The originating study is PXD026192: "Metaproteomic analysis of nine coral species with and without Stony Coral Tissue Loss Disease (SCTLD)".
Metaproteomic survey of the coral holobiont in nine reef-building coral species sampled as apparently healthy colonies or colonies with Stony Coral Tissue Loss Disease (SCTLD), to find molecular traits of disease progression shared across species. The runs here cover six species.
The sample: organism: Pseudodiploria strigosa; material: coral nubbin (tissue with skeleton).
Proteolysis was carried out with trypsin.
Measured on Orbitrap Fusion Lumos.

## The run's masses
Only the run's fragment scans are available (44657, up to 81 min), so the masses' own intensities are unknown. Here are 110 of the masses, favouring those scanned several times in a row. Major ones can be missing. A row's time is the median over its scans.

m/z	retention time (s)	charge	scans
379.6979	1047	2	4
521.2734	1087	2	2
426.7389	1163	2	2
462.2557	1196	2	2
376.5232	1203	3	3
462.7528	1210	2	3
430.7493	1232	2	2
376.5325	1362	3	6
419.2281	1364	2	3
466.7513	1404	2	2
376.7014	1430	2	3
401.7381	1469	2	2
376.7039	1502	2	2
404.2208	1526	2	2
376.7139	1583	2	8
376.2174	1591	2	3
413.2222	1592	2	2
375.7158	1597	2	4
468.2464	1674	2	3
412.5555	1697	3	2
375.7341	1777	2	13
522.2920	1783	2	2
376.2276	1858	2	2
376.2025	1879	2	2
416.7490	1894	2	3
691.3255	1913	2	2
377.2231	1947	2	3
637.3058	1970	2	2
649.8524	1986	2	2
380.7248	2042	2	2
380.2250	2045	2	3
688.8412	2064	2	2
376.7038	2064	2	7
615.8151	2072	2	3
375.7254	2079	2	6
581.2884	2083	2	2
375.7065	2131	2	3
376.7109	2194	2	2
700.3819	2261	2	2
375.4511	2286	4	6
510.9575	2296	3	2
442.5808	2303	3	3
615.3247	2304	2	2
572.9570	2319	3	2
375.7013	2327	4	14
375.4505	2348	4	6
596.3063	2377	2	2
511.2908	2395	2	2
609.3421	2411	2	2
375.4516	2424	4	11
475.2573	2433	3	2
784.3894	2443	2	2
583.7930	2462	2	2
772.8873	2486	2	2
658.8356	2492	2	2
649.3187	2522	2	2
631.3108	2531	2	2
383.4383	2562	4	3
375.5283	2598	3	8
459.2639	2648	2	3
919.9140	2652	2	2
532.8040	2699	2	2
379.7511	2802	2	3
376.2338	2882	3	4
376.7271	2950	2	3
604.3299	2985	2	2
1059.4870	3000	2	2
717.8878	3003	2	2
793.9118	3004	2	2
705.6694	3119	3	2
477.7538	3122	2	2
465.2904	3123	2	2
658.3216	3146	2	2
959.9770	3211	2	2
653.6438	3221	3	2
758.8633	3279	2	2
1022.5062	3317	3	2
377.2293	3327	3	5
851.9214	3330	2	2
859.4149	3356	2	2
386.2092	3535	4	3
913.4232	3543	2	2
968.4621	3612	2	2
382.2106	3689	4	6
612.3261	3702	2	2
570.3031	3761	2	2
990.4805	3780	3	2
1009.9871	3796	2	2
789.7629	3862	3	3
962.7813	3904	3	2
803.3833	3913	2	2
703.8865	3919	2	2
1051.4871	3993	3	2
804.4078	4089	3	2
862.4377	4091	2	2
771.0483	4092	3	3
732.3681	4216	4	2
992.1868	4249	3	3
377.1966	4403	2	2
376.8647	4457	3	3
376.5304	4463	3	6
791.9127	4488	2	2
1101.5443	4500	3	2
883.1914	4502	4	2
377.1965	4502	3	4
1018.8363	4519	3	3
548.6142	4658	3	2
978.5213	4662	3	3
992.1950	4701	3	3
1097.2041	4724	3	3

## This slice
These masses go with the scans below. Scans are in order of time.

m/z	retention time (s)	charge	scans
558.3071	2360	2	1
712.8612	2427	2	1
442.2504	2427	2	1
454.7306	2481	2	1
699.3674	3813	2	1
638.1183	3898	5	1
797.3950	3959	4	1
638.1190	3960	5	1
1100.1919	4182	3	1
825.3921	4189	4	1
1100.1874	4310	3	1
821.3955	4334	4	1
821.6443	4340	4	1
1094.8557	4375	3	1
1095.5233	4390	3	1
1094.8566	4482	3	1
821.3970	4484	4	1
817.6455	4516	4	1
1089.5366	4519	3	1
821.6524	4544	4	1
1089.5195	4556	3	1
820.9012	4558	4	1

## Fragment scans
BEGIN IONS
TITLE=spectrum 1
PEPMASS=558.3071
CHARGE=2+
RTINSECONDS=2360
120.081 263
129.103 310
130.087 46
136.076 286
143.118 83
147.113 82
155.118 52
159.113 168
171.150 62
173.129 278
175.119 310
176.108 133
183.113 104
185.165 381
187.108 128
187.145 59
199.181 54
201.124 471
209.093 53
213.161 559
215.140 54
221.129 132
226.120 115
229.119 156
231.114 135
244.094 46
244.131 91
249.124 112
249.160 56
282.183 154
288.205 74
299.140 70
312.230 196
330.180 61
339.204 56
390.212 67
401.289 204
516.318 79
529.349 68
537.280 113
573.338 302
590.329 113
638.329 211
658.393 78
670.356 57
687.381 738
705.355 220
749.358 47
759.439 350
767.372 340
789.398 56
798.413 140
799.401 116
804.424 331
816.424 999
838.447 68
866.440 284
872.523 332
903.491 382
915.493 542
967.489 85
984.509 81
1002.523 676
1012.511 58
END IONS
Proposed peptide: LSVENGDLLR
ID confidence: 0.99
Other contenders: n/a
Assignments: 175.119 = y1 +R, 288.205 = y2 +L, 401.289 = y3 +L, 516.318 = y4 +D, 573.338 = y5 +G, 687.381 = y6 +N, 816.424 = y7 +E, 915.493 = y8 +V, 1002.523 = y9 +S, 201.124 = b2 +LS, 670.356 = y6-NH3, 798.413 = y7-H2O, 799.401 = y7-NH3, 984.509 = y9-H2O, 183.113 = b2-H2O, 282.183 = b3-H2O, 173.129 = a2, 159.113 = internal SV-CO, 187.108 = internal SV, 229.119 = internal VE, 244.094 = internal EN
Likely interfering peptide: VLVVDQLSSR/2 at m/z 558.33, with 213.161 = b2, 312.230 = b3, 590.329 = y5, 705.355 = y6, 804.424 = y7, 903.491 = y8

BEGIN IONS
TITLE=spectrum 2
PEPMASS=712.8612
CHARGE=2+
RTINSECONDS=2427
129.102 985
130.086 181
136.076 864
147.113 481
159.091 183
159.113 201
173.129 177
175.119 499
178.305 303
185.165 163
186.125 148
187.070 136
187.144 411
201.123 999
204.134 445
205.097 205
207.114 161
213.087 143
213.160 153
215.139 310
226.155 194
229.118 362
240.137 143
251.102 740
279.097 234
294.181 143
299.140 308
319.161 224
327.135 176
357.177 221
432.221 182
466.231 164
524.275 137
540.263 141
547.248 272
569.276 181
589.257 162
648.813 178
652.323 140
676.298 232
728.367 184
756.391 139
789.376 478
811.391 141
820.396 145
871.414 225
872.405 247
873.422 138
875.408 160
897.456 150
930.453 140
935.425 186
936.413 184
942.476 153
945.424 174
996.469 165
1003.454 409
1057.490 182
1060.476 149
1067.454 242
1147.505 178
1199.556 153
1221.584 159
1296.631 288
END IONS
Proposed peptide: KPTGNFQSVFDGK
ID confidence: 0.99
Other contenders: n/a
Assignments: 147.113 = y1 +K, 204.134 = y2 +G, 319.161 = y3 +D, 466.231 = y4 +F, 652.323 = y6 +SV, 1199.556 = y11, 1296.631 = y12 +P, 648.813 = y12++, 226.155 = b2 +KP, 1221.584 = b11, 129.102 = y1-H2O, 130.086 = y1-NH3, 186.125 = y2-H2O, 942.476 = b9-NH3

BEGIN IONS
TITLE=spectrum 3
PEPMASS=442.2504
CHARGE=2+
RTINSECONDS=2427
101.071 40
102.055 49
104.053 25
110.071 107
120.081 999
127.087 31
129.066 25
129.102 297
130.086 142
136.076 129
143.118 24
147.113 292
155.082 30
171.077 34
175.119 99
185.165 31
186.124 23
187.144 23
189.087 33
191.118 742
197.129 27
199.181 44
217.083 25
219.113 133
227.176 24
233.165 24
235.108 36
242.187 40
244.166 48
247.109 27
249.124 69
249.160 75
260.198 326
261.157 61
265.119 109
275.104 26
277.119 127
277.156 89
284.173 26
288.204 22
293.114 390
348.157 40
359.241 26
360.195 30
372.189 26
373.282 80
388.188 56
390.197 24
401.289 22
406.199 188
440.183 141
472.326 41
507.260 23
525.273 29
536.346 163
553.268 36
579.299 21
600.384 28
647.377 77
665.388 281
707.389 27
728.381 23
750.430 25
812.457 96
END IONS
Proposed peptide: FAEYLIK
ID confidence: 0.98
Other contenders: n/a
Assignments: 147.113 = y1 +K, 260.198 = y2 +I, 373.282 = y3 +L, 536.346 = y4 +Y, 665.388 = y5 +E, 219.113 = b2 +FA, 348.157 = b3 +E, 129.102 = y1-H2O, 130.086 = y1-NH3, 242.187 = y2-H2O, 647.377 = y5-H2O, 191.118 = a2, 199.181 = internal LI-CO, 227.176 = internal LI, 249.160 = internal YL-CO, 265.119 = internal EY-CO, 275.104 = internal EY-H2O, 277.156 = internal YL, 293.114 = internal EY, 388.188 = internal EYL-H2O, 406.199 = internal EYL, 102.055 = Imm-E, 120.081 = Imm-F, 136.076 = Imm-Y

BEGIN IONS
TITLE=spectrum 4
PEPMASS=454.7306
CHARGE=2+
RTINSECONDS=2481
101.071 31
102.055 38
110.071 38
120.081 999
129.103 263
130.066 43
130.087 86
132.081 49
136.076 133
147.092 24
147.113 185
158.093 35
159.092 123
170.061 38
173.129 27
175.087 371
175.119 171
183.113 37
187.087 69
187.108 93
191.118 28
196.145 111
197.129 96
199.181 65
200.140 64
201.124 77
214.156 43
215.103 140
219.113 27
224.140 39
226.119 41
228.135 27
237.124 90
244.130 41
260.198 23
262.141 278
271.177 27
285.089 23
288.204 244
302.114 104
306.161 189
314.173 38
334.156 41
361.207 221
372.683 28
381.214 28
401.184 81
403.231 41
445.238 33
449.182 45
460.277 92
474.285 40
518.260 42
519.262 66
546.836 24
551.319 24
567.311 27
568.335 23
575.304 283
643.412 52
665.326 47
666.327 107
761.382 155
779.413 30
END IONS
Proposed peptide: FWDVVDK
ID confidence: 0.99
Other contenders: n/a
Assignments: 147.113 = y1 +K, 262.141 = y2 +D, 361.207 = y3 +V, 460.277 = y4 +V, 575.304 = y5 +D, 761.382 = y6 +W, 334.156 = b2 +FW, 449.182 = b3 +D, 129.103 = y1-H2O, 130.087 = y1-NH3, 244.130 = y2-H2O, 372.683 = y6-NH3++, 306.161 = a2, 187.108 = internal DV-CO, 215.103 = internal DV, 302.114 = internal WD, 314.173 = internal DVV, 401.184 = internal WDV, 120.081 = Imm-F, 159.092 = Imm-W

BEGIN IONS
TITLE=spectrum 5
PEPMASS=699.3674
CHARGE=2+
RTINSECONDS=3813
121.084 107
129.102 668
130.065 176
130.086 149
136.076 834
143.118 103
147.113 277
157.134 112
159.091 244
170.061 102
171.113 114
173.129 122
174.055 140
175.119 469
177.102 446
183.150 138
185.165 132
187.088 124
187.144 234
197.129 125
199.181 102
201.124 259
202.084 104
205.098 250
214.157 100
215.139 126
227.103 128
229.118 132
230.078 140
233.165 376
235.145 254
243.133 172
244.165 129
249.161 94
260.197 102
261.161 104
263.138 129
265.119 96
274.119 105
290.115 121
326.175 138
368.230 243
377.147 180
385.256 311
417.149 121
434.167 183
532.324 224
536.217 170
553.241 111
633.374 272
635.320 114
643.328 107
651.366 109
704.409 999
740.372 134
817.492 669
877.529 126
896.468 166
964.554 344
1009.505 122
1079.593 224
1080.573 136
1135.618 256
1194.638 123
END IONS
Proposed peptide: GFNDFIATFPLR
ID confidence: 0.99
Other contenders: n/a
Assignments: 175.119 = y1 +R, 385.256 = y3 +PL, 532.324 = y4 +F, 633.374 = y5 +T, 704.409 = y6 +A, 817.492 = y7 +I, 964.554 = y8 +F, 1079.593 = y9 +D, 205.098 = b2 +GF, 434.167 = b4 +ND, 368.230 = y3-NH3, 187.088 = b2-H2O, 177.102 = a2, 377.147 = internal FND

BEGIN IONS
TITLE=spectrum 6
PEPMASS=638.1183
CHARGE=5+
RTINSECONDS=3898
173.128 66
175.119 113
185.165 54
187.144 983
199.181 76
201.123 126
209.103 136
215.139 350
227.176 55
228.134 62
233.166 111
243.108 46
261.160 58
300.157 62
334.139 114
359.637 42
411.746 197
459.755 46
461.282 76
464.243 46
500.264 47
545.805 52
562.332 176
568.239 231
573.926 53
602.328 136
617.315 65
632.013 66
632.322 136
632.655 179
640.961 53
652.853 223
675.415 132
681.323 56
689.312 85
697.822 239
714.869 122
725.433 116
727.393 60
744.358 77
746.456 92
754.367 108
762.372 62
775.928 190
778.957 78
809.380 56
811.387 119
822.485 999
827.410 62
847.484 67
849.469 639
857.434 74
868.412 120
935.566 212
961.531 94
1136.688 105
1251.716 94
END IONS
Proposed peptide: HAETELNDAREQINNFTNQNTALTASKR
ID confidence: 0.99
Other contenders: n/a
Assignments: 175.119 = y1 +R, 461.282 = y4 +ASK, 562.332 = y5 +T, 675.415 = y6 +L, 746.456 = y7 +A, 961.531 = y9 +NT, 602.328 = y11++ +NQ, 652.853 = y12++ +T, 209.103 = b2 +HA, 568.239 = b5 +ETE, 681.323 = b6 +L, 697.822 = b12++, 754.367 = b13++ +I, 811.387 = b14++ +N, 868.412 = b15++ +N, 689.312 = b12-NH3++

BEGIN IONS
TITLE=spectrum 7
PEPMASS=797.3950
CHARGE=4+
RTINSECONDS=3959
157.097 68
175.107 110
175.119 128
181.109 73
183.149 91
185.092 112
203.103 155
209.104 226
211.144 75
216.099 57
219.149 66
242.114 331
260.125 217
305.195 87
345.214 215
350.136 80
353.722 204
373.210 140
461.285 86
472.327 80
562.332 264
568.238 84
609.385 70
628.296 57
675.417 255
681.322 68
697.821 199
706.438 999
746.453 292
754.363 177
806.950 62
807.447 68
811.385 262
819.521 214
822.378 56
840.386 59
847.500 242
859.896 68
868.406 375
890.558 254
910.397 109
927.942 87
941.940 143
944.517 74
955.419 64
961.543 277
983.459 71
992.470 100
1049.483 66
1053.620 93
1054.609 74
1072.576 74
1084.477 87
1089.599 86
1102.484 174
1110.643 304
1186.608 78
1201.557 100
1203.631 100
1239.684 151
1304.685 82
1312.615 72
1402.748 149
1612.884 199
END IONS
Same neutral mass as scan 6, at another charge. The peaks in common include scan 6's b14++, b15++, y1, y4, y5, y6, y7 and y9.
Proposed peptide: HAETELNDAREQINNFTNQNTALTASKR
ID confidence: 0.99
Other contenders: n/a
Assignments: 175.119 = y1 +R, 461.285 = y4 +ASK, 562.332 = y5 +T, 675.417 = y6 +L, 746.453 = y7 +A, 847.500 = y8 +T, 961.543 = y9 +N, 1089.599 = y10 +Q, 1304.685 = y12 +TN, 209.104 = b2 +HA, 568.238 = b5 +ETE, 681.322 = b6 +L, 910.397 = b8 +ND, 697.821 = b12++, 754.363 = b13++ +I, 811.385 = b14++ +N, 868.406 = b15++ +N, 941.940 = b16++ +F, 628.296 = b16+++, 992.470 = b17++ +T, 1049.483 = b18++ +N, 944.517 = y9-NH3, 1072.576 = y10-NH3, 859.896 = b15-NH3++, 983.459 = b17-H2O++, 181.109 = a2, 216.099 = internal TN, 242.114 = internal TAS-H2O, 260.125 = internal TAS, 373.210 = internal LTAS

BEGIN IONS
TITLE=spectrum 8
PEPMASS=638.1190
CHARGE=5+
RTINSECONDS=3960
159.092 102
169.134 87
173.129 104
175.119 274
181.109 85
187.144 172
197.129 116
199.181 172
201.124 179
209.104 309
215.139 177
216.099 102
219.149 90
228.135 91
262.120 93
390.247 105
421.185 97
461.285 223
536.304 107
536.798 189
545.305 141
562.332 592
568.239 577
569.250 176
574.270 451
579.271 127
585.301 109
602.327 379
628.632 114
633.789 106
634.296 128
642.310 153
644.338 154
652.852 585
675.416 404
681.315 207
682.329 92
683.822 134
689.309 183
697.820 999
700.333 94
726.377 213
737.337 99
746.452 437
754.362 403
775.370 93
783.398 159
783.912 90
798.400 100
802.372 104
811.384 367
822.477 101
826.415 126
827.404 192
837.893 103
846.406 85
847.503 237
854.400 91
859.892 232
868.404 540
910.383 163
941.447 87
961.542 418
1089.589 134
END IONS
The same precursor as scan 6. Recurring here: that scan's y1, y4, y5, y6, y7, y9, y11++ and y12++.
Proposed peptide: HAETELNDAREQINNFTNQNTALTASKR
ID confidence: 0.99
Other contenders: n/a
Assignments: 175.119 = y1 +R, 390.247 = y3 +SK, 461.285 = y4 +A, 562.332 = y5 +T, 675.416 = y6 +L, 746.452 = y7 +A, 847.503 = y8 +T, 961.542 = y9 +N, 545.305 = y10++ +Q, 602.327 = y11++ +N, 652.852 = y12++ +T, 726.377 = y13++ +F, 783.398 = y14++ +N, 209.104 = b2 +HA, 568.239 = b5 +ETE, 681.315 = b6 +L, 910.383 = b8 +ND, 633.789 = b11++ +ARE, 697.820 = b12++ +Q, 754.362 = b13++ +I, 811.384 = b14++ +N, 868.404 = b15++ +N, 579.271 = b15+++, 536.304 = y10-H2O++, 536.798 = y10-NH3++, 644.338 = y12-NH3++, 421.185 = b4-H2O, 689.309 = b12-NH3++, 802.372 = b14-H2O++, 859.892 = b15-NH3++, 181.109 = a2, 187.144 = internal LT-CO, 197.129 = internal LT-H2O, 215.139 = internal LT, 216.099 = internal TN, 228.135 = internal LN, 262.120 = internal NF, 634.296 = b11++ iso1

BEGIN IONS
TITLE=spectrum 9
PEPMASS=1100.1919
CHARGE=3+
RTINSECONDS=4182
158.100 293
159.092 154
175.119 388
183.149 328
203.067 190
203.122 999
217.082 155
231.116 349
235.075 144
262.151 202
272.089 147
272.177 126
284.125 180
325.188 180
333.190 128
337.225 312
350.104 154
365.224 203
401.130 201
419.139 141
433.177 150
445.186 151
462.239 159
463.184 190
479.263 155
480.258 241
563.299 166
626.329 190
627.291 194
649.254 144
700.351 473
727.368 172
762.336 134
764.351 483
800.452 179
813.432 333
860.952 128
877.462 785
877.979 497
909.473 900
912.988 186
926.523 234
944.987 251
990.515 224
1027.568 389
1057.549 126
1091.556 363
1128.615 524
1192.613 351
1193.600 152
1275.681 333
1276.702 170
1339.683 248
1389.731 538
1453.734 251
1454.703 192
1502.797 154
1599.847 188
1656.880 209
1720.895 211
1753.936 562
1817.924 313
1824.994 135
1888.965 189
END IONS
Proposed peptide: MVSDSELDSM[Oxidation]LADAPGPINFTTLLHM[Oxidation]FASR
ID confidence: 0.99
Other contenders: n/a
Assignments: 175.119 = y1 +R, 262.151 = y2 +S, 333.190 = y3 +A, 480.258 = y4 +F, 627.291 = y5 +M[Oxidation], 764.351 = y6 +H, 990.515 = y8 +LL, 1091.556 = y9 +T, 1192.613 = y10 +T, 1339.683 = y11 +F, 1453.734 = y12 +N, 727.368 = y12++, 1720.895 = y15 +GPI, 860.952 = y15++, 1817.924 = y16 +P, 909.473 = y16++, 1888.965 = y17 +A, 944.987 = y17++, 231.116 = b2 +MV, 433.177 = b4 +SD, 649.254 = b6 +SE, 762.336 = b7 +L, 462.239 = y4-H2O, 700.351 = y6-CH4SO, 813.432 = y7-CH4SO, 926.523 = y8-CH4SO, 1027.568 = y9-CH4SO, 1128.615 = y10-CH4SO, 1275.681 = y11-CH4SO, 1389.731 = y12-CH4SO, 1656.880 = y15-CH4SO, 1753.936 = y16-CH4SO, 912.988 = y17-CH4SO++, 203.122 = a2, 203.067 = internal SD, 217.082 = internal SE, 235.075 = internal SM[Oxidation], 284.125 = internal DAP, 325.188 = internal PIN, 350.104 = internal DSM[Oxidation], 419.139 = internal SDSE, 463.184 = internal LDSM[Oxidation], 479.263 = internal PGPIN, 626.329 = internal PGPINF

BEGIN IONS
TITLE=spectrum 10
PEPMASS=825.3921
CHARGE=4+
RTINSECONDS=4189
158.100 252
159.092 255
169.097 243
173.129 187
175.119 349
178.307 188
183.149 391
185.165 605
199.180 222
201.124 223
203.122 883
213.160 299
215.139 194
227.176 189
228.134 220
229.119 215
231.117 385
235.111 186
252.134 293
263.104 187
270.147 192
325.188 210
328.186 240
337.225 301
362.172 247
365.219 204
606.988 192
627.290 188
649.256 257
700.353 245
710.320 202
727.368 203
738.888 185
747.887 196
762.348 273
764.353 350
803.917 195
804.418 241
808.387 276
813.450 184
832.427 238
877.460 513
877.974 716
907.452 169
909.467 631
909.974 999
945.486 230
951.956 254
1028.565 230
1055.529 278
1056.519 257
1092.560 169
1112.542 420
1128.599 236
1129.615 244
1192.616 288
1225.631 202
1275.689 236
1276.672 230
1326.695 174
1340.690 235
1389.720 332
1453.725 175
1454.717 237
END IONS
The same neutral mass as scan 9, in a different charge state and at about the same time. Shared peaks include scan 9's b7, y1, y5, y6, y10, y12, y12++ and y16++.
Proposed peptide: MVSDSELDSM[Oxidation]LADAPGPINFTTLLHM[Oxidation]FASR
ID confidence: 0.90
Other contenders: n/a
Assignments: 175.119 = y1 +R, 627.290 = y5, 764.353 = y6 +H, 1192.616 = y10, 1453.725 = y12 +NF, 727.368 = y12++, 832.427 = y14++ +PI, 909.467 = y16++ +PG, 1056.519 = y29+++, 231.117 = b2 +MV, 649.256 = b6, 762.348 = b7 +L, 700.353 = y6-CH4SO, 1275.689 = y11-CH4SO, 203.122 = a2, 252.134 = internal PGP, 325.188 = internal PIN, 365.219 = internal PGPI, 909.974 = y16++ iso1, 1454.717 = y12 iso1

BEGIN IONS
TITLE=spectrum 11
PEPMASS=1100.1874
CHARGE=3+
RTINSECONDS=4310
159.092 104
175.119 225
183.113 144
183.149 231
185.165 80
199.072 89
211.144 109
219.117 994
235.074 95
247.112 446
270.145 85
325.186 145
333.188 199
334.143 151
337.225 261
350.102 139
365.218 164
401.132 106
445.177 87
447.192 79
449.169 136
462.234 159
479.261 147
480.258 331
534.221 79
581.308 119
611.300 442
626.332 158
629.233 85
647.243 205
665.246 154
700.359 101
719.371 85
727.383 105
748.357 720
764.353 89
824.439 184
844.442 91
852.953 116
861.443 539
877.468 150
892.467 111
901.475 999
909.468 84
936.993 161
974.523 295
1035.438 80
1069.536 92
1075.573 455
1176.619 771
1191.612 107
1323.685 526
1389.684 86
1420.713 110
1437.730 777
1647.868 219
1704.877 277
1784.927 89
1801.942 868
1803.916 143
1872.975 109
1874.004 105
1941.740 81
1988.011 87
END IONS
The same precursor as scan 9, but 2 min later. A modification may sit on another residue here, which would move the fragments between the two sites. Recurring here: that scan's y1, y3 and y4.
Proposed peptide: M[Oxidation]VSDSELDSM[Oxidation]LADAPGPINFTTLLHMFASR
ID confidence: 0.99
Other contenders: n/a
Assignments: 175.119 = y1 +R, 333.188 = y3 +AS, 480.258 = y4 +F, 611.300 = y5 +M, 748.357 = y6 +H, 861.443 = y7 +L, 974.523 = y8 +L, 1075.573 = y9 +T, 1176.619 = y10 +T, 1323.685 = y11 +F, 1437.730 = y12 +N, 719.371 = y12++, 1647.868 = y14 +PI, 824.439 = y14++, 1704.877 = y15 +G, 852.953 = y15++, 1801.942 = y16 +P, 901.475 = y16++, 1872.975 = y17 +A, 936.993 = y17++, 1988.011 = y18 +D, 247.112 = b2 +M[Oxidation]V, 334.143 = b3 +S, 449.169 = b4 +D, 665.246 = b6 +SE, 1420.713 = y12-NH3, 844.442 = y15-NH3++, 1784.927 = y16-NH3, 892.467 = y16-H2O++, 183.113 = b2-CH4SO, 270.145 = b3-CH4SO, 219.117 = a2, 183.149 = internal PI-CO, 211.144 = internal PI, 235.074 = internal SM[Oxidation], 325.186 = internal PIN, 350.102 = internal DSM[Oxidation], 365.218 = internal PGPI, 447.192 = internal M[Oxidation]LAD, 479.261 = internal PGPIN, 626.332 = internal PGPINF

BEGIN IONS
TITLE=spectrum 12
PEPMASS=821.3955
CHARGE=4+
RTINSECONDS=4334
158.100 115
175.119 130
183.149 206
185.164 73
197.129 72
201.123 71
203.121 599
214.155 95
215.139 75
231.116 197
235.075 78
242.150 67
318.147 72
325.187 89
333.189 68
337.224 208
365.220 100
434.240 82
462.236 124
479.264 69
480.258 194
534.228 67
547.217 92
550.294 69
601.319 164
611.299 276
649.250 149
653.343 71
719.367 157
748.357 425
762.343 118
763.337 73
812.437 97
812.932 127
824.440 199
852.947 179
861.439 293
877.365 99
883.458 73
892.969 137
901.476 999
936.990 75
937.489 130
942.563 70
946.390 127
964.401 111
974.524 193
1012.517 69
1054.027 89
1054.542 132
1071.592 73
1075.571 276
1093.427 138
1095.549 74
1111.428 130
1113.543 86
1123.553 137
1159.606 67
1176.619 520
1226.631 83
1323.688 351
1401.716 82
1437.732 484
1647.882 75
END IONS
Against scan 10, this peptide measures about 15.99 Da lighter. The peaks in common include that scan's b2, b6, b7 and y1. Moved by the same mass, divided by the ion's charge: scan 10's y5 to 611.299, y6 to 748.357, y10 to 1176.619, y12 to 1437.732, y12++ to 719.367.
Proposed peptide: MVSDSELDSM[Oxidation]LADAPGPINFTTLLHMFASR
ID confidence: 0.99
Other contenders: n/a
Assignments: 175.119 = y1 +R, 333.189 = y3 +AS, 480.258 = y4 +F, 611.299 = y5 +M, 748.357 = y6 +H, 861.439 = y7 +L, 974.524 = y8 +L, 1075.571 = y9 +T, 1176.619 = y10 +T, 1323.688 = y11 +F, 1437.732 = y12 +N, 719.367 = y12++, 1647.882 = y14 +PI, 824.440 = y14++, 852.947 = y15++ +G, 901.476 = y16++ +P, 601.319 = y16+++, 936.990 = y17++ +A, 231.116 = b2 +MV, 318.147 = b3 +S, 649.250 = b6 +DSE, 762.343 = b7 +L, 877.365 = b8 +D, 964.401 = b9 +S, 1111.428 = b10 +M[Oxidation], 1159.606 = y10-NH3, 653.343 = y11-H2O++, 892.969 = y16-NH3++, 946.390 = b9-H2O, 1093.427 = b10-H2O, 203.121 = a2, 197.129 = internal TL-H2O, 215.139 = internal TL, 235.075 = internal SM[Oxidation], 325.187 = internal PIN, 365.220 = internal PGPI, 479.264 = internal PGPIN, 937.489 = y17++ iso1

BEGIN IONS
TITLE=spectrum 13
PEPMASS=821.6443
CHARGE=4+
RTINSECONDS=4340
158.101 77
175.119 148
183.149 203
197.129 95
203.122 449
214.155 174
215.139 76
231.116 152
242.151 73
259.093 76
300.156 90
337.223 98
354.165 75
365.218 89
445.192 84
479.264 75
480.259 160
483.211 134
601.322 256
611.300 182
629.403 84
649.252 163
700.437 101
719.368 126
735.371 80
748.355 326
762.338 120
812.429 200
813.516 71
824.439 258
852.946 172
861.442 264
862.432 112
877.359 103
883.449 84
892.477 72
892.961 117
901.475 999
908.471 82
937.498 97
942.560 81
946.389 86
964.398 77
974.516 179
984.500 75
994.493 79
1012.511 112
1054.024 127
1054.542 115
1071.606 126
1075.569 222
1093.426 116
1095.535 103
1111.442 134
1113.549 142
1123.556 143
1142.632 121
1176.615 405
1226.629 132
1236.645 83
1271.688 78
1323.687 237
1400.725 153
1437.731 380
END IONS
Proposed peptide: MVSDSELDSM[Oxidation]LADAPGPINFTTLLHMFASR as its M+1 isotope
ID confidence: 0.98
Other contenders: n/a
Assignments: 175.119 = y1 +R, 480.259 = y4 +FAS, 611.300 = y5 +M, 748.355 = y6 +H, 861.442 = y7 +L, 974.516 = y8 +L, 1075.569 = y9 +T, 1176.615 = y10 +T, 1323.687 = y11 +F, 1437.731 = y12 +N, 719.368 = y12++, 824.439 = y14++ +PI, 852.946 = y15++ +G, 901.475 = y16++ +P, 601.322 = y16+++, 994.493 = y18++ +DA, 231.116 = b2 +MV, 649.252 = b6, 762.338 = b7 +L, 877.359 = b8 +D, 964.398 = b9 +S, 1111.442 = b10 +M[Oxidation], 892.477 = y16-H2O++, 892.961 = y16-NH3++, 946.389 = b9-H2O, 1093.426 = b10-H2O, 203.122 = a2, 197.129 = internal TL-H2O, 215.139 = internal TL, 300.156 = internal LAD, 365.218 = internal PGPI, 445.192 = internal DSEL, 479.264 = internal PGPIN

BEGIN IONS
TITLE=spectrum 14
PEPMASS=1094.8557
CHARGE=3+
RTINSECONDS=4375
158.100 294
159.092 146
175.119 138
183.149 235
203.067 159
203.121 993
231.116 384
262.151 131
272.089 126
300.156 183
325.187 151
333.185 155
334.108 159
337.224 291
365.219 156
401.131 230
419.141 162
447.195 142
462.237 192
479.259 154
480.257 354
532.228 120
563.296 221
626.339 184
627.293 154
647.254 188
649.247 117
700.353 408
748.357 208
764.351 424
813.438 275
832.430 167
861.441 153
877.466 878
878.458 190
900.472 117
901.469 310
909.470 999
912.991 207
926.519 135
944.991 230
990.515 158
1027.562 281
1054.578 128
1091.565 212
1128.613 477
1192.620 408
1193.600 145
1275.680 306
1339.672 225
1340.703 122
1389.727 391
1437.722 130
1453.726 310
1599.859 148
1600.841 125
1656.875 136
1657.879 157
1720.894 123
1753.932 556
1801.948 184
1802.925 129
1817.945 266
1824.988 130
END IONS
The same neutral mass as scan 12, in a different charge state. A modification may sit on another residue here, which would move the fragments between the two sites. Recurring here: that scan's b2, b6, y1, y3 and y4.
Proposed peptide: MVSDSELDSMLADAPGPINFTTLLHM[Oxidation]FASR
ID confidence: 0.99
Other contenders: n/a
Assignments: 175.119 = y1 +R, 262.151 = y2 +S, 333.185 = y3 +A, 480.257 = y4 +F, 627.293 = y5 +M[Oxidation], 764.351 = y6 +H, 990.515 = y8 +LL, 1091.565 = y9 +T, 1192.620 = y10 +T, 1339.672 = y11 +F, 1453.726 = y12 +N, 832.430 = y14++ +PI, 1720.894 = y15 +G, 1817.945 = y16 +P, 909.470 = y16++, 944.991 = y17++ +A, 231.116 = b2 +MV, 649.247 = b6, 563.296 = y5-CH4SO, 700.353 = y6-CH4SO, 813.438 = y7-CH4SO, 926.519 = y8-CH4SO, 1027.562 = y9-CH4SO, 1128.613 = y10-CH4SO, 1275.680 = y11-CH4SO, 1389.727 = y12-CH4SO, 1599.859 = y14-CH4SO, 1656.875 = y15-CH4SO, 1753.932 = y16-CH4SO, 900.472 = y16-H2O++, 912.991 = y17-CH4SO++, 203.121 = a2, 300.156 = internal LAD, 325.187 = internal PIN, 334.108 = internal DSM, 365.219 = internal PGPI, 419.141 = internal SDSE, 479.259 = internal PGPIN, 1657.879 = y15-CH4SO iso1

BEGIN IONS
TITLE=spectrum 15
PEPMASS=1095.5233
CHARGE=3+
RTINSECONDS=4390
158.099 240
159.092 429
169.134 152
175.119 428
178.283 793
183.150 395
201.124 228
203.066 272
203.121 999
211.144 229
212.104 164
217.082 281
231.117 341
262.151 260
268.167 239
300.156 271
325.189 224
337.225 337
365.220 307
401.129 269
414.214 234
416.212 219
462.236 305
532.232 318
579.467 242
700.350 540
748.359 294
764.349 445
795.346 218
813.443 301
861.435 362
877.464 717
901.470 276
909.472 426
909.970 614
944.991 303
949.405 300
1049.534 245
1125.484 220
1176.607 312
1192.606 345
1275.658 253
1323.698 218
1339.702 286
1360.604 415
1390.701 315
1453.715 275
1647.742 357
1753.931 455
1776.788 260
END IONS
Proposed peptide: MVSDSELDSMLADAP[Oxidation]GPINFTTLLHMFASR as its M+2 isotope
ID confidence: 0.75
Other contenders: MVSDSELDSMLADAPGPINFTTLLHM[Oxidation]FASR as its M+2 isotope 0.05; MVSDSELDSMLADAPGP[Oxidation]INFTTLLHMFASR as its M+2 isotope 0.05
Assignments (first sequence): 175.119 = y1 +R, 262.151 = y2 +S, 748.359 = y6, 861.435 = y7 +L, 1176.607 = y10 +TTL, 1323.698 = y11 +F, 909.472 = y16++, 944.991 = y17++ +A, 231.117 = b2 +MV, 203.121 = a2, 268.167 = internal GPI, 300.156 = internal LAD, 325.189 = internal PIN, 909.970 = y16++ iso1

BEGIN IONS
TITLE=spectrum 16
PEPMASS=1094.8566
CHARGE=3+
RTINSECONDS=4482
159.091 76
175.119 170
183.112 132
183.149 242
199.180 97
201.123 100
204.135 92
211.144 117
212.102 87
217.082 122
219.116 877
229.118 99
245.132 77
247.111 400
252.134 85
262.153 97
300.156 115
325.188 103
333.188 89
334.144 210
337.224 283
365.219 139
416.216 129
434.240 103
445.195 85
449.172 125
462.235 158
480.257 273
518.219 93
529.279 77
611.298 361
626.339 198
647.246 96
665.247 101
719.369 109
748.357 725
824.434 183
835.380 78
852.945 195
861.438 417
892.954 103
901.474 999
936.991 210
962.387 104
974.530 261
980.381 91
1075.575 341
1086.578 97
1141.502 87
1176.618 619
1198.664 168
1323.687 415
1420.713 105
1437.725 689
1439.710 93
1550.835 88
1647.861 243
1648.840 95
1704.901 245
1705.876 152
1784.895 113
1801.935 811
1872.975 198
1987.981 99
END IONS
Same precursor as scan 14, but 2 min later. A modification may sit on another residue here, which would move the fragments between the two sites. The peaks in common include scan 14's y1, y2, y3 and y4.
Proposed peptide: M[Oxidation]VSDSELDSMLADAPGPINFTTLLHMFASR
ID confidence: 0.99
Other contenders: n/a
Assignments: 175.119 = y1 +R, 262.153 = y2 +S, 333.188 = y3 +A, 480.257 = y4 +F, 611.298 = y5 +M, 748.357 = y6 +H, 861.438 = y7 +L, 974.530 = y8 +L, 1075.575 = y9 +T, 1176.618 = y10 +T, 1323.687 = y11 +F, 1437.725 = y12 +N, 719.369 = y12++, 1550.835 = y13 +I, 1647.861 = y14 +P, 824.434 = y14++, 1704.901 = y15 +G, 852.945 = y15++, 1801.935 = y16 +P, 901.474 = y16++, 1872.975 = y17 +A, 936.991 = y17++, 1987.981 = y18 +D, 1086.578 = y20++ +LA, 247.111 = b2 +M[Oxidation]V, 334.144 = b3 +S, 449.172 = b4 +D, 665.247 = b6 +SE, 980.381 = b9 +LDS, 529.279 = y9-H2O++, 1420.713 = y12-NH3, 1784.895 = y16-NH3, 892.954 = y16-NH3++, 183.112 = b2-CH4SO, 647.246 = b6-H2O, 962.387 = b9-H2O, 219.116 = a2, 183.149 = internal PI-CO, 201.123 = internal LD-CO, 211.144 = internal PI, 217.082 = internal SE, 229.118 = internal LD, 245.132 = internal ML, 252.134 = internal PGP, 300.156 = internal LAD, 325.188 = internal PIN, 365.219 = internal PGPI, 445.195 = internal DSEL

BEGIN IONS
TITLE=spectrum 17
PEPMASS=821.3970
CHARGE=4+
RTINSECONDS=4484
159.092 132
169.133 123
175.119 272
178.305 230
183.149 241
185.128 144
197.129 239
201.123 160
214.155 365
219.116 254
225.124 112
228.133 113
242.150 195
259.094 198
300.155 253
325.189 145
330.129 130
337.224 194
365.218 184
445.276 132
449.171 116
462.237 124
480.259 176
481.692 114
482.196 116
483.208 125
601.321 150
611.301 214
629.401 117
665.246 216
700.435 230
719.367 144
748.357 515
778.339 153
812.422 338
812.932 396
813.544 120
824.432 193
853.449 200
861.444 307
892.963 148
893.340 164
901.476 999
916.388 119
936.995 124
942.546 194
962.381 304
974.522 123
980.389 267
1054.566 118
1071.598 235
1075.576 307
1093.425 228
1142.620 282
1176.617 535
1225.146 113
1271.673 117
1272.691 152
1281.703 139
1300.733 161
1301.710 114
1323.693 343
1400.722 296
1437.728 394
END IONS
The same precursor as scan 12, but 3 min later. A modification may sit on another residue here, which would move the fragments between the two sites. Recurring here: scan 12's y10, y11, y12, y12++, y14++, y16++, y16+++ and y17++.
Proposed peptide: M[Oxidation]VSDSELDSMLADAPGPINFTTLLHMFASR
ID confidence: 0.99
Other contenders: n/a
Assignments: 175.119 = y1 +R, 480.259 = y4 +FAS, 611.301 = y5 +M, 748.357 = y6 +H, 861.444 = y7 +L, 974.522 = y8 +L, 1075.576 = y9 +T, 1176.617 = y10 +T, 1323.693 = y11 +F, 1437.728 = y12 +N, 719.367 = y12++, 824.432 = y14++ +PI, 901.476 = y16++ +PG, 601.321 = y16+++, 936.995 = y17++ +A, 449.171 = b4, 665.246 = b6 +SE, 778.339 = b7 +L, 980.389 = b9 +DS, 892.963 = y16-NH3++, 916.388 = b9-CH4SO, 962.381 = b9-H2O, 1093.425 = b10-H2O, 219.116 = a2, 185.128 = internal LA, 228.133 = internal IN, 300.155 = internal LAD, 325.189 = internal PIN, 365.218 = internal PGPI

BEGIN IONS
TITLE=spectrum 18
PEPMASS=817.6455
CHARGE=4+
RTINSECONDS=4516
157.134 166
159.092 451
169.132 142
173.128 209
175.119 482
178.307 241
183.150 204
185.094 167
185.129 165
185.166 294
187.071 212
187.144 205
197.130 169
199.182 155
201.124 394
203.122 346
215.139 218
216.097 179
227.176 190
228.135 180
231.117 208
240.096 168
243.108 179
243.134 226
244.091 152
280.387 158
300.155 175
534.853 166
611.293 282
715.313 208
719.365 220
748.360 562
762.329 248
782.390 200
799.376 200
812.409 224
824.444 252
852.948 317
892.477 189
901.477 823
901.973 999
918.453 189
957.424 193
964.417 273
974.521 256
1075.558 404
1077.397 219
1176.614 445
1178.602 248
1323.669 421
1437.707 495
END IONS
Proposed peptide: MVSDSELDSMLADAPGPINFTTLLHMFASR as its M+1 isotope
ID confidence: 0.90
Other contenders: n/a
Assignments: 175.119 = y1 +R, 611.293 = y5, 748.360 = y6 +H, 974.521 = y8 +LL, 1075.558 = y9 +T, 1176.614 = y10 +T, 1323.669 = y11 +F, 1437.707 = y12 +N, 719.365 = y12++, 824.444 = y14++ +PI, 852.948 = y15++ +G, 901.477 = y16++ +P, 231.117 = b2 +MV, 762.329 = b7, 892.477 = y16-H2O++, 203.122 = a2, 157.134 = internal LA-CO, 185.129 = internal LA, 187.071 = internal AD, 187.144 = internal TL-CO, 199.182 = internal LL-CO, 215.139 = internal TL, 227.176 = internal LL, 228.135 = internal IN, 243.134 = internal EL, 300.155 = internal LAD, 901.973 = y16++ iso1

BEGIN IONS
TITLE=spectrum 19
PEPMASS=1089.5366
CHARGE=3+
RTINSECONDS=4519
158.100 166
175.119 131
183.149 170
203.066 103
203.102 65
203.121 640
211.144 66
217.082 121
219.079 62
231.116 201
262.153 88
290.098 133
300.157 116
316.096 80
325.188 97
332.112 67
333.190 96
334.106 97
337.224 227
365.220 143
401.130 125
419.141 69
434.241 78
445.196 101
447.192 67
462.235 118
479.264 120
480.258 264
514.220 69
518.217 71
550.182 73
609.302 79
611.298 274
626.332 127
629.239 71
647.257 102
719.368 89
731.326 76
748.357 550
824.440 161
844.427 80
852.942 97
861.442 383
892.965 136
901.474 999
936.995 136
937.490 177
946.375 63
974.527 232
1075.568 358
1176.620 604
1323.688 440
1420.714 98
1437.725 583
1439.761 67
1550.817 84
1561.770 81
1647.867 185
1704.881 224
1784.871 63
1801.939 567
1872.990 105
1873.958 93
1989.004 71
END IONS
Against scan 14, this peptide measures about 15.96 Da lighter. The peaks in common include scan 14's b2, y1, y2, y3 and y4. Moved by the same mass, divided by the ion's charge: scan 14's y11 to 1323.688, y14++ to 824.440, y16++ to 901.474, y17++ to 936.995.
Proposed peptide: MVSDSELDSMLADAPGPINFTTLLHMFASR
ID confidence: 0.90
Other contenders: n/a
Assignments: 175.119 = y1 +R, 262.153 = y2 +S, 333.190 = y3 +A, 480.258 = y4 +F, 611.298 = y5 +M, 748.357 = y6 +H, 861.442 = y7 +L, 974.527 = y8 +L, 1075.568 = y9 +T, 1176.620 = y10 +T, 1323.688 = y11 +F, 1437.725 = y12 +N, 719.368 = y12++, 1550.817 = y13 +I, 1647.867 = y14 +P, 824.440 = y14++, 1704.881 = y15 +G, 852.942 = y15++, 1801.939 = y16 +P, 901.474 = y16++, 1872.990 = y17 +A, 936.995 = y17++, 231.116 = b2 +MV, 731.326 = y6-NH3, 1420.714 = y12-NH3, 892.965 = y16-NH3++, 946.375 = b9-H2O, 203.121 = a2, 183.149 = internal PI-CO, 203.066 = internal SD, 203.102 = internal TT, 211.144 = internal PI, 217.082 = internal SE, 219.079 = internal SM, 290.098 = internal SDS, 300.157 = internal LAD, 316.096 = internal DSM-H2O, 325.188 = internal PIN, 332.112 = internal DSE, 334.106 = internal DSM, 365.220 = internal PGPI, 419.141 = internal SDSE, 445.196 = internal DSEL, 447.192 = internal LDSM, 479.264 = internal PGPIN, 626.332 = internal PGPINF, 937.490 = y17++ iso1

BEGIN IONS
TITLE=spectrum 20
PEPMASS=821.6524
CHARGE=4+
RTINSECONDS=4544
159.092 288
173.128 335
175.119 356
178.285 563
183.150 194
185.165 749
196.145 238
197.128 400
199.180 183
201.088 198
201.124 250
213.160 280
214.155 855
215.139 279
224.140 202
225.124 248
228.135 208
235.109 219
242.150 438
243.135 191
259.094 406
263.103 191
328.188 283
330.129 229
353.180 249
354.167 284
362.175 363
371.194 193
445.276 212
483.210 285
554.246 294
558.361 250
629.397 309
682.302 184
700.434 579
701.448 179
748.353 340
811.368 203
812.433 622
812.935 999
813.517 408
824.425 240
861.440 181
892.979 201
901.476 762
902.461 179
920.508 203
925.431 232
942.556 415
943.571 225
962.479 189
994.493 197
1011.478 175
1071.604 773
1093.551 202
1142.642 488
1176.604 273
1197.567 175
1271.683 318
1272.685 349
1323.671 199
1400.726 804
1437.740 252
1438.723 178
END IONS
Proposed peptide: MVSDSELDSM[Oxidation]LADAPGPINFTTLLHMFASR as its M+1 isotope
ID confidence: 0.45
Other contenders: M[Oxidation]VSDSELDSMLADAPGPINFTTLLHMFASR as its M+1 isotope 0.40
Assignments (first sequence): 175.119 = y1 +R, 748.353 = y6, 861.440 = y7 +L, 1176.604 = y10 +TTL, 1323.671 = y11 +F, 1437.740 = y12 +N, 824.425 = y14++ +PI, 901.476 = y16++ +PG, 994.493 = y18++ +DA

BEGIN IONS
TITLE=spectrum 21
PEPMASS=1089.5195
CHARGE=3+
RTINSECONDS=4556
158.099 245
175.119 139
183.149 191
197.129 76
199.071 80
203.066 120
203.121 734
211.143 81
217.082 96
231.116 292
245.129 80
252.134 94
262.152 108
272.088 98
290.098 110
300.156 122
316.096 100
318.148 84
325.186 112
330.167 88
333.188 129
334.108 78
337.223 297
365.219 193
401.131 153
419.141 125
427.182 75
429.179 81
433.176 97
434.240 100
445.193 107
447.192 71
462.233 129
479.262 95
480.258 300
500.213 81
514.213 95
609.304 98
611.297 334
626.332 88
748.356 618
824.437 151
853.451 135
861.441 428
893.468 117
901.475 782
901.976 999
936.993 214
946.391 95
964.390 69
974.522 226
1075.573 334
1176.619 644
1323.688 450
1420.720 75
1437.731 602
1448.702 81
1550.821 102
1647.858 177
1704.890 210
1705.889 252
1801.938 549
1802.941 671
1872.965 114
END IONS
The same precursor as scan 19. The peaks in common include scan 19's y13, y14, y14++, y15, y16, y16++, y17 and y17++.
Proposed peptide: MVSDSELDSMLADAPGPINFTTLLHMFASR
ID confidence: 0.90
Other contenders: n/a
Assignments: 175.119 = y1 +R, 262.152 = y2 +S, 333.188 = y3 +A, 480.258 = y4 +F, 611.297 = y5 +M, 748.356 = y6 +H, 861.441 = y7 +L, 974.522 = y8 +L, 1075.573 = y9 +T, 1176.619 = y10 +T, 1323.688 = y11 +F, 1437.731 = y12 +N, 1550.821 = y13 +I, 1647.858 = y14 +P, 824.437 = y14++, 1704.890 = y15 +G, 1801.938 = y16 +P, 901.475 = y16++, 1872.965 = y17 +A, 936.993 = y17++, 231.116 = b2 +MV, 318.148 = b3 +S, 433.176 = b4 +D, 964.390 = b9, 946.391 = b9-H2O, 203.121 = a2, 183.149 = internal PI-CO, 199.071 = internal SE-H2O, 203.066 = internal SD, 211.143 = internal PI, 217.082 = internal SE, 252.134 = internal PGP, 272.088 = internal SDS-H2O, 290.098 = internal SDS, 300.156 = internal LAD, 316.096 = internal DSM-H2O, 325.186 = internal PIN, 330.167 = internal SEL, 334.108 = internal DSM, 365.219 = internal PGPI, 419.141 = internal SDSE, 445.193 = internal DSEL, 447.192 = internal LDSM, 479.262 = internal PGPIN, 626.332 = internal PGPINF, 901.976 = y16++ iso1, 1705.889 = y15 iso1, 1802.941 = y16 iso1

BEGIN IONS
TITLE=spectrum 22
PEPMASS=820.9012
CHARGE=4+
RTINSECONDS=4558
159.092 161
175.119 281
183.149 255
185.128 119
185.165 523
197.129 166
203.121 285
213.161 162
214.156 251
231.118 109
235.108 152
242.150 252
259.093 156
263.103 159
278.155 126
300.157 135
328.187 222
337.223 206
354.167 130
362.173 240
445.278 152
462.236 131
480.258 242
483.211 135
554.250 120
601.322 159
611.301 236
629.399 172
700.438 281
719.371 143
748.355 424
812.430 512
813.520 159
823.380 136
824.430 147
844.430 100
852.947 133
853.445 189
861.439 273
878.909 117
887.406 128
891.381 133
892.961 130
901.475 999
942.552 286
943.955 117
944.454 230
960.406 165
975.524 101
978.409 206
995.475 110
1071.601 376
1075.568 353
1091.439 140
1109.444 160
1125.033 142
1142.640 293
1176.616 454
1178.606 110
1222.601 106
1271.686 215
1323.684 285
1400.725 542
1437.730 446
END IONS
Proposed peptide: no peptide assigned

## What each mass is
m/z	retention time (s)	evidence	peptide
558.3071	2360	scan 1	LSVENGDLLR
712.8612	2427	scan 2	KPTGNFQSVFDGK
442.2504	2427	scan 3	FAEYLIK
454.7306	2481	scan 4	FWDVVDK
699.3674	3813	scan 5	GFNDFIATFPLR
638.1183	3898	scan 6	HAETELNDAREQINNFTNQNTALTASKR
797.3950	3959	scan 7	HAETELNDAREQINNFTNQNTALTASKR
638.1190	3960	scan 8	HAETELNDAREQINNFTNQNTALTASKR
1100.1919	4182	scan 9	MVSDSELDSM[Oxidation]LADAPGPINFTTLLHM[Oxidation]FASR
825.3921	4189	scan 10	MVSDSELDSM[Oxidation]LADAPGPINFTTLLHM[Oxidation]FASR
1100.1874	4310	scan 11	M[Oxidation]VSDSELDSM[Oxidation]LADAPGPINFTTLLHMFASR
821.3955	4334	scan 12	MVSDSELDSM[Oxidation]LADAPGPINFTTLLHMFASR
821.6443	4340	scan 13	MVSDSELDSM[Oxidation]LADAPGPINFTTLLHMFASR as its M+1 isotope
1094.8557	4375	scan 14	MVSDSELDSMLADAPGPINFTTLLHM[Oxidation]FASR
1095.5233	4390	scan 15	MVSDSELDSMLADAP[Oxidation]GPINFTTLLHMFASR as its M+2 isotope (site uncertain)
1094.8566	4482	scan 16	M[Oxidation]VSDSELDSMLADAPGPINFTTLLHMFASR
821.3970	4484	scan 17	M[Oxidation]VSDSELDSMLADAPGPINFTTLLHMFASR
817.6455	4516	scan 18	MVSDSELDSMLADAPGPINFTTLLHMFASR as its M+1 isotope
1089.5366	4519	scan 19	MVSDSELDSMLADAPGPINFTTLLHMFASR
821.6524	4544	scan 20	MVSDSELDSM[Oxidation]LADAPGPINFTTLLHMFASR as its M+1 isotope (site uncertain)
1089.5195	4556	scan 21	MVSDSELDSMLADAPGPINFTTLLHMFASR
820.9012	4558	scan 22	unknown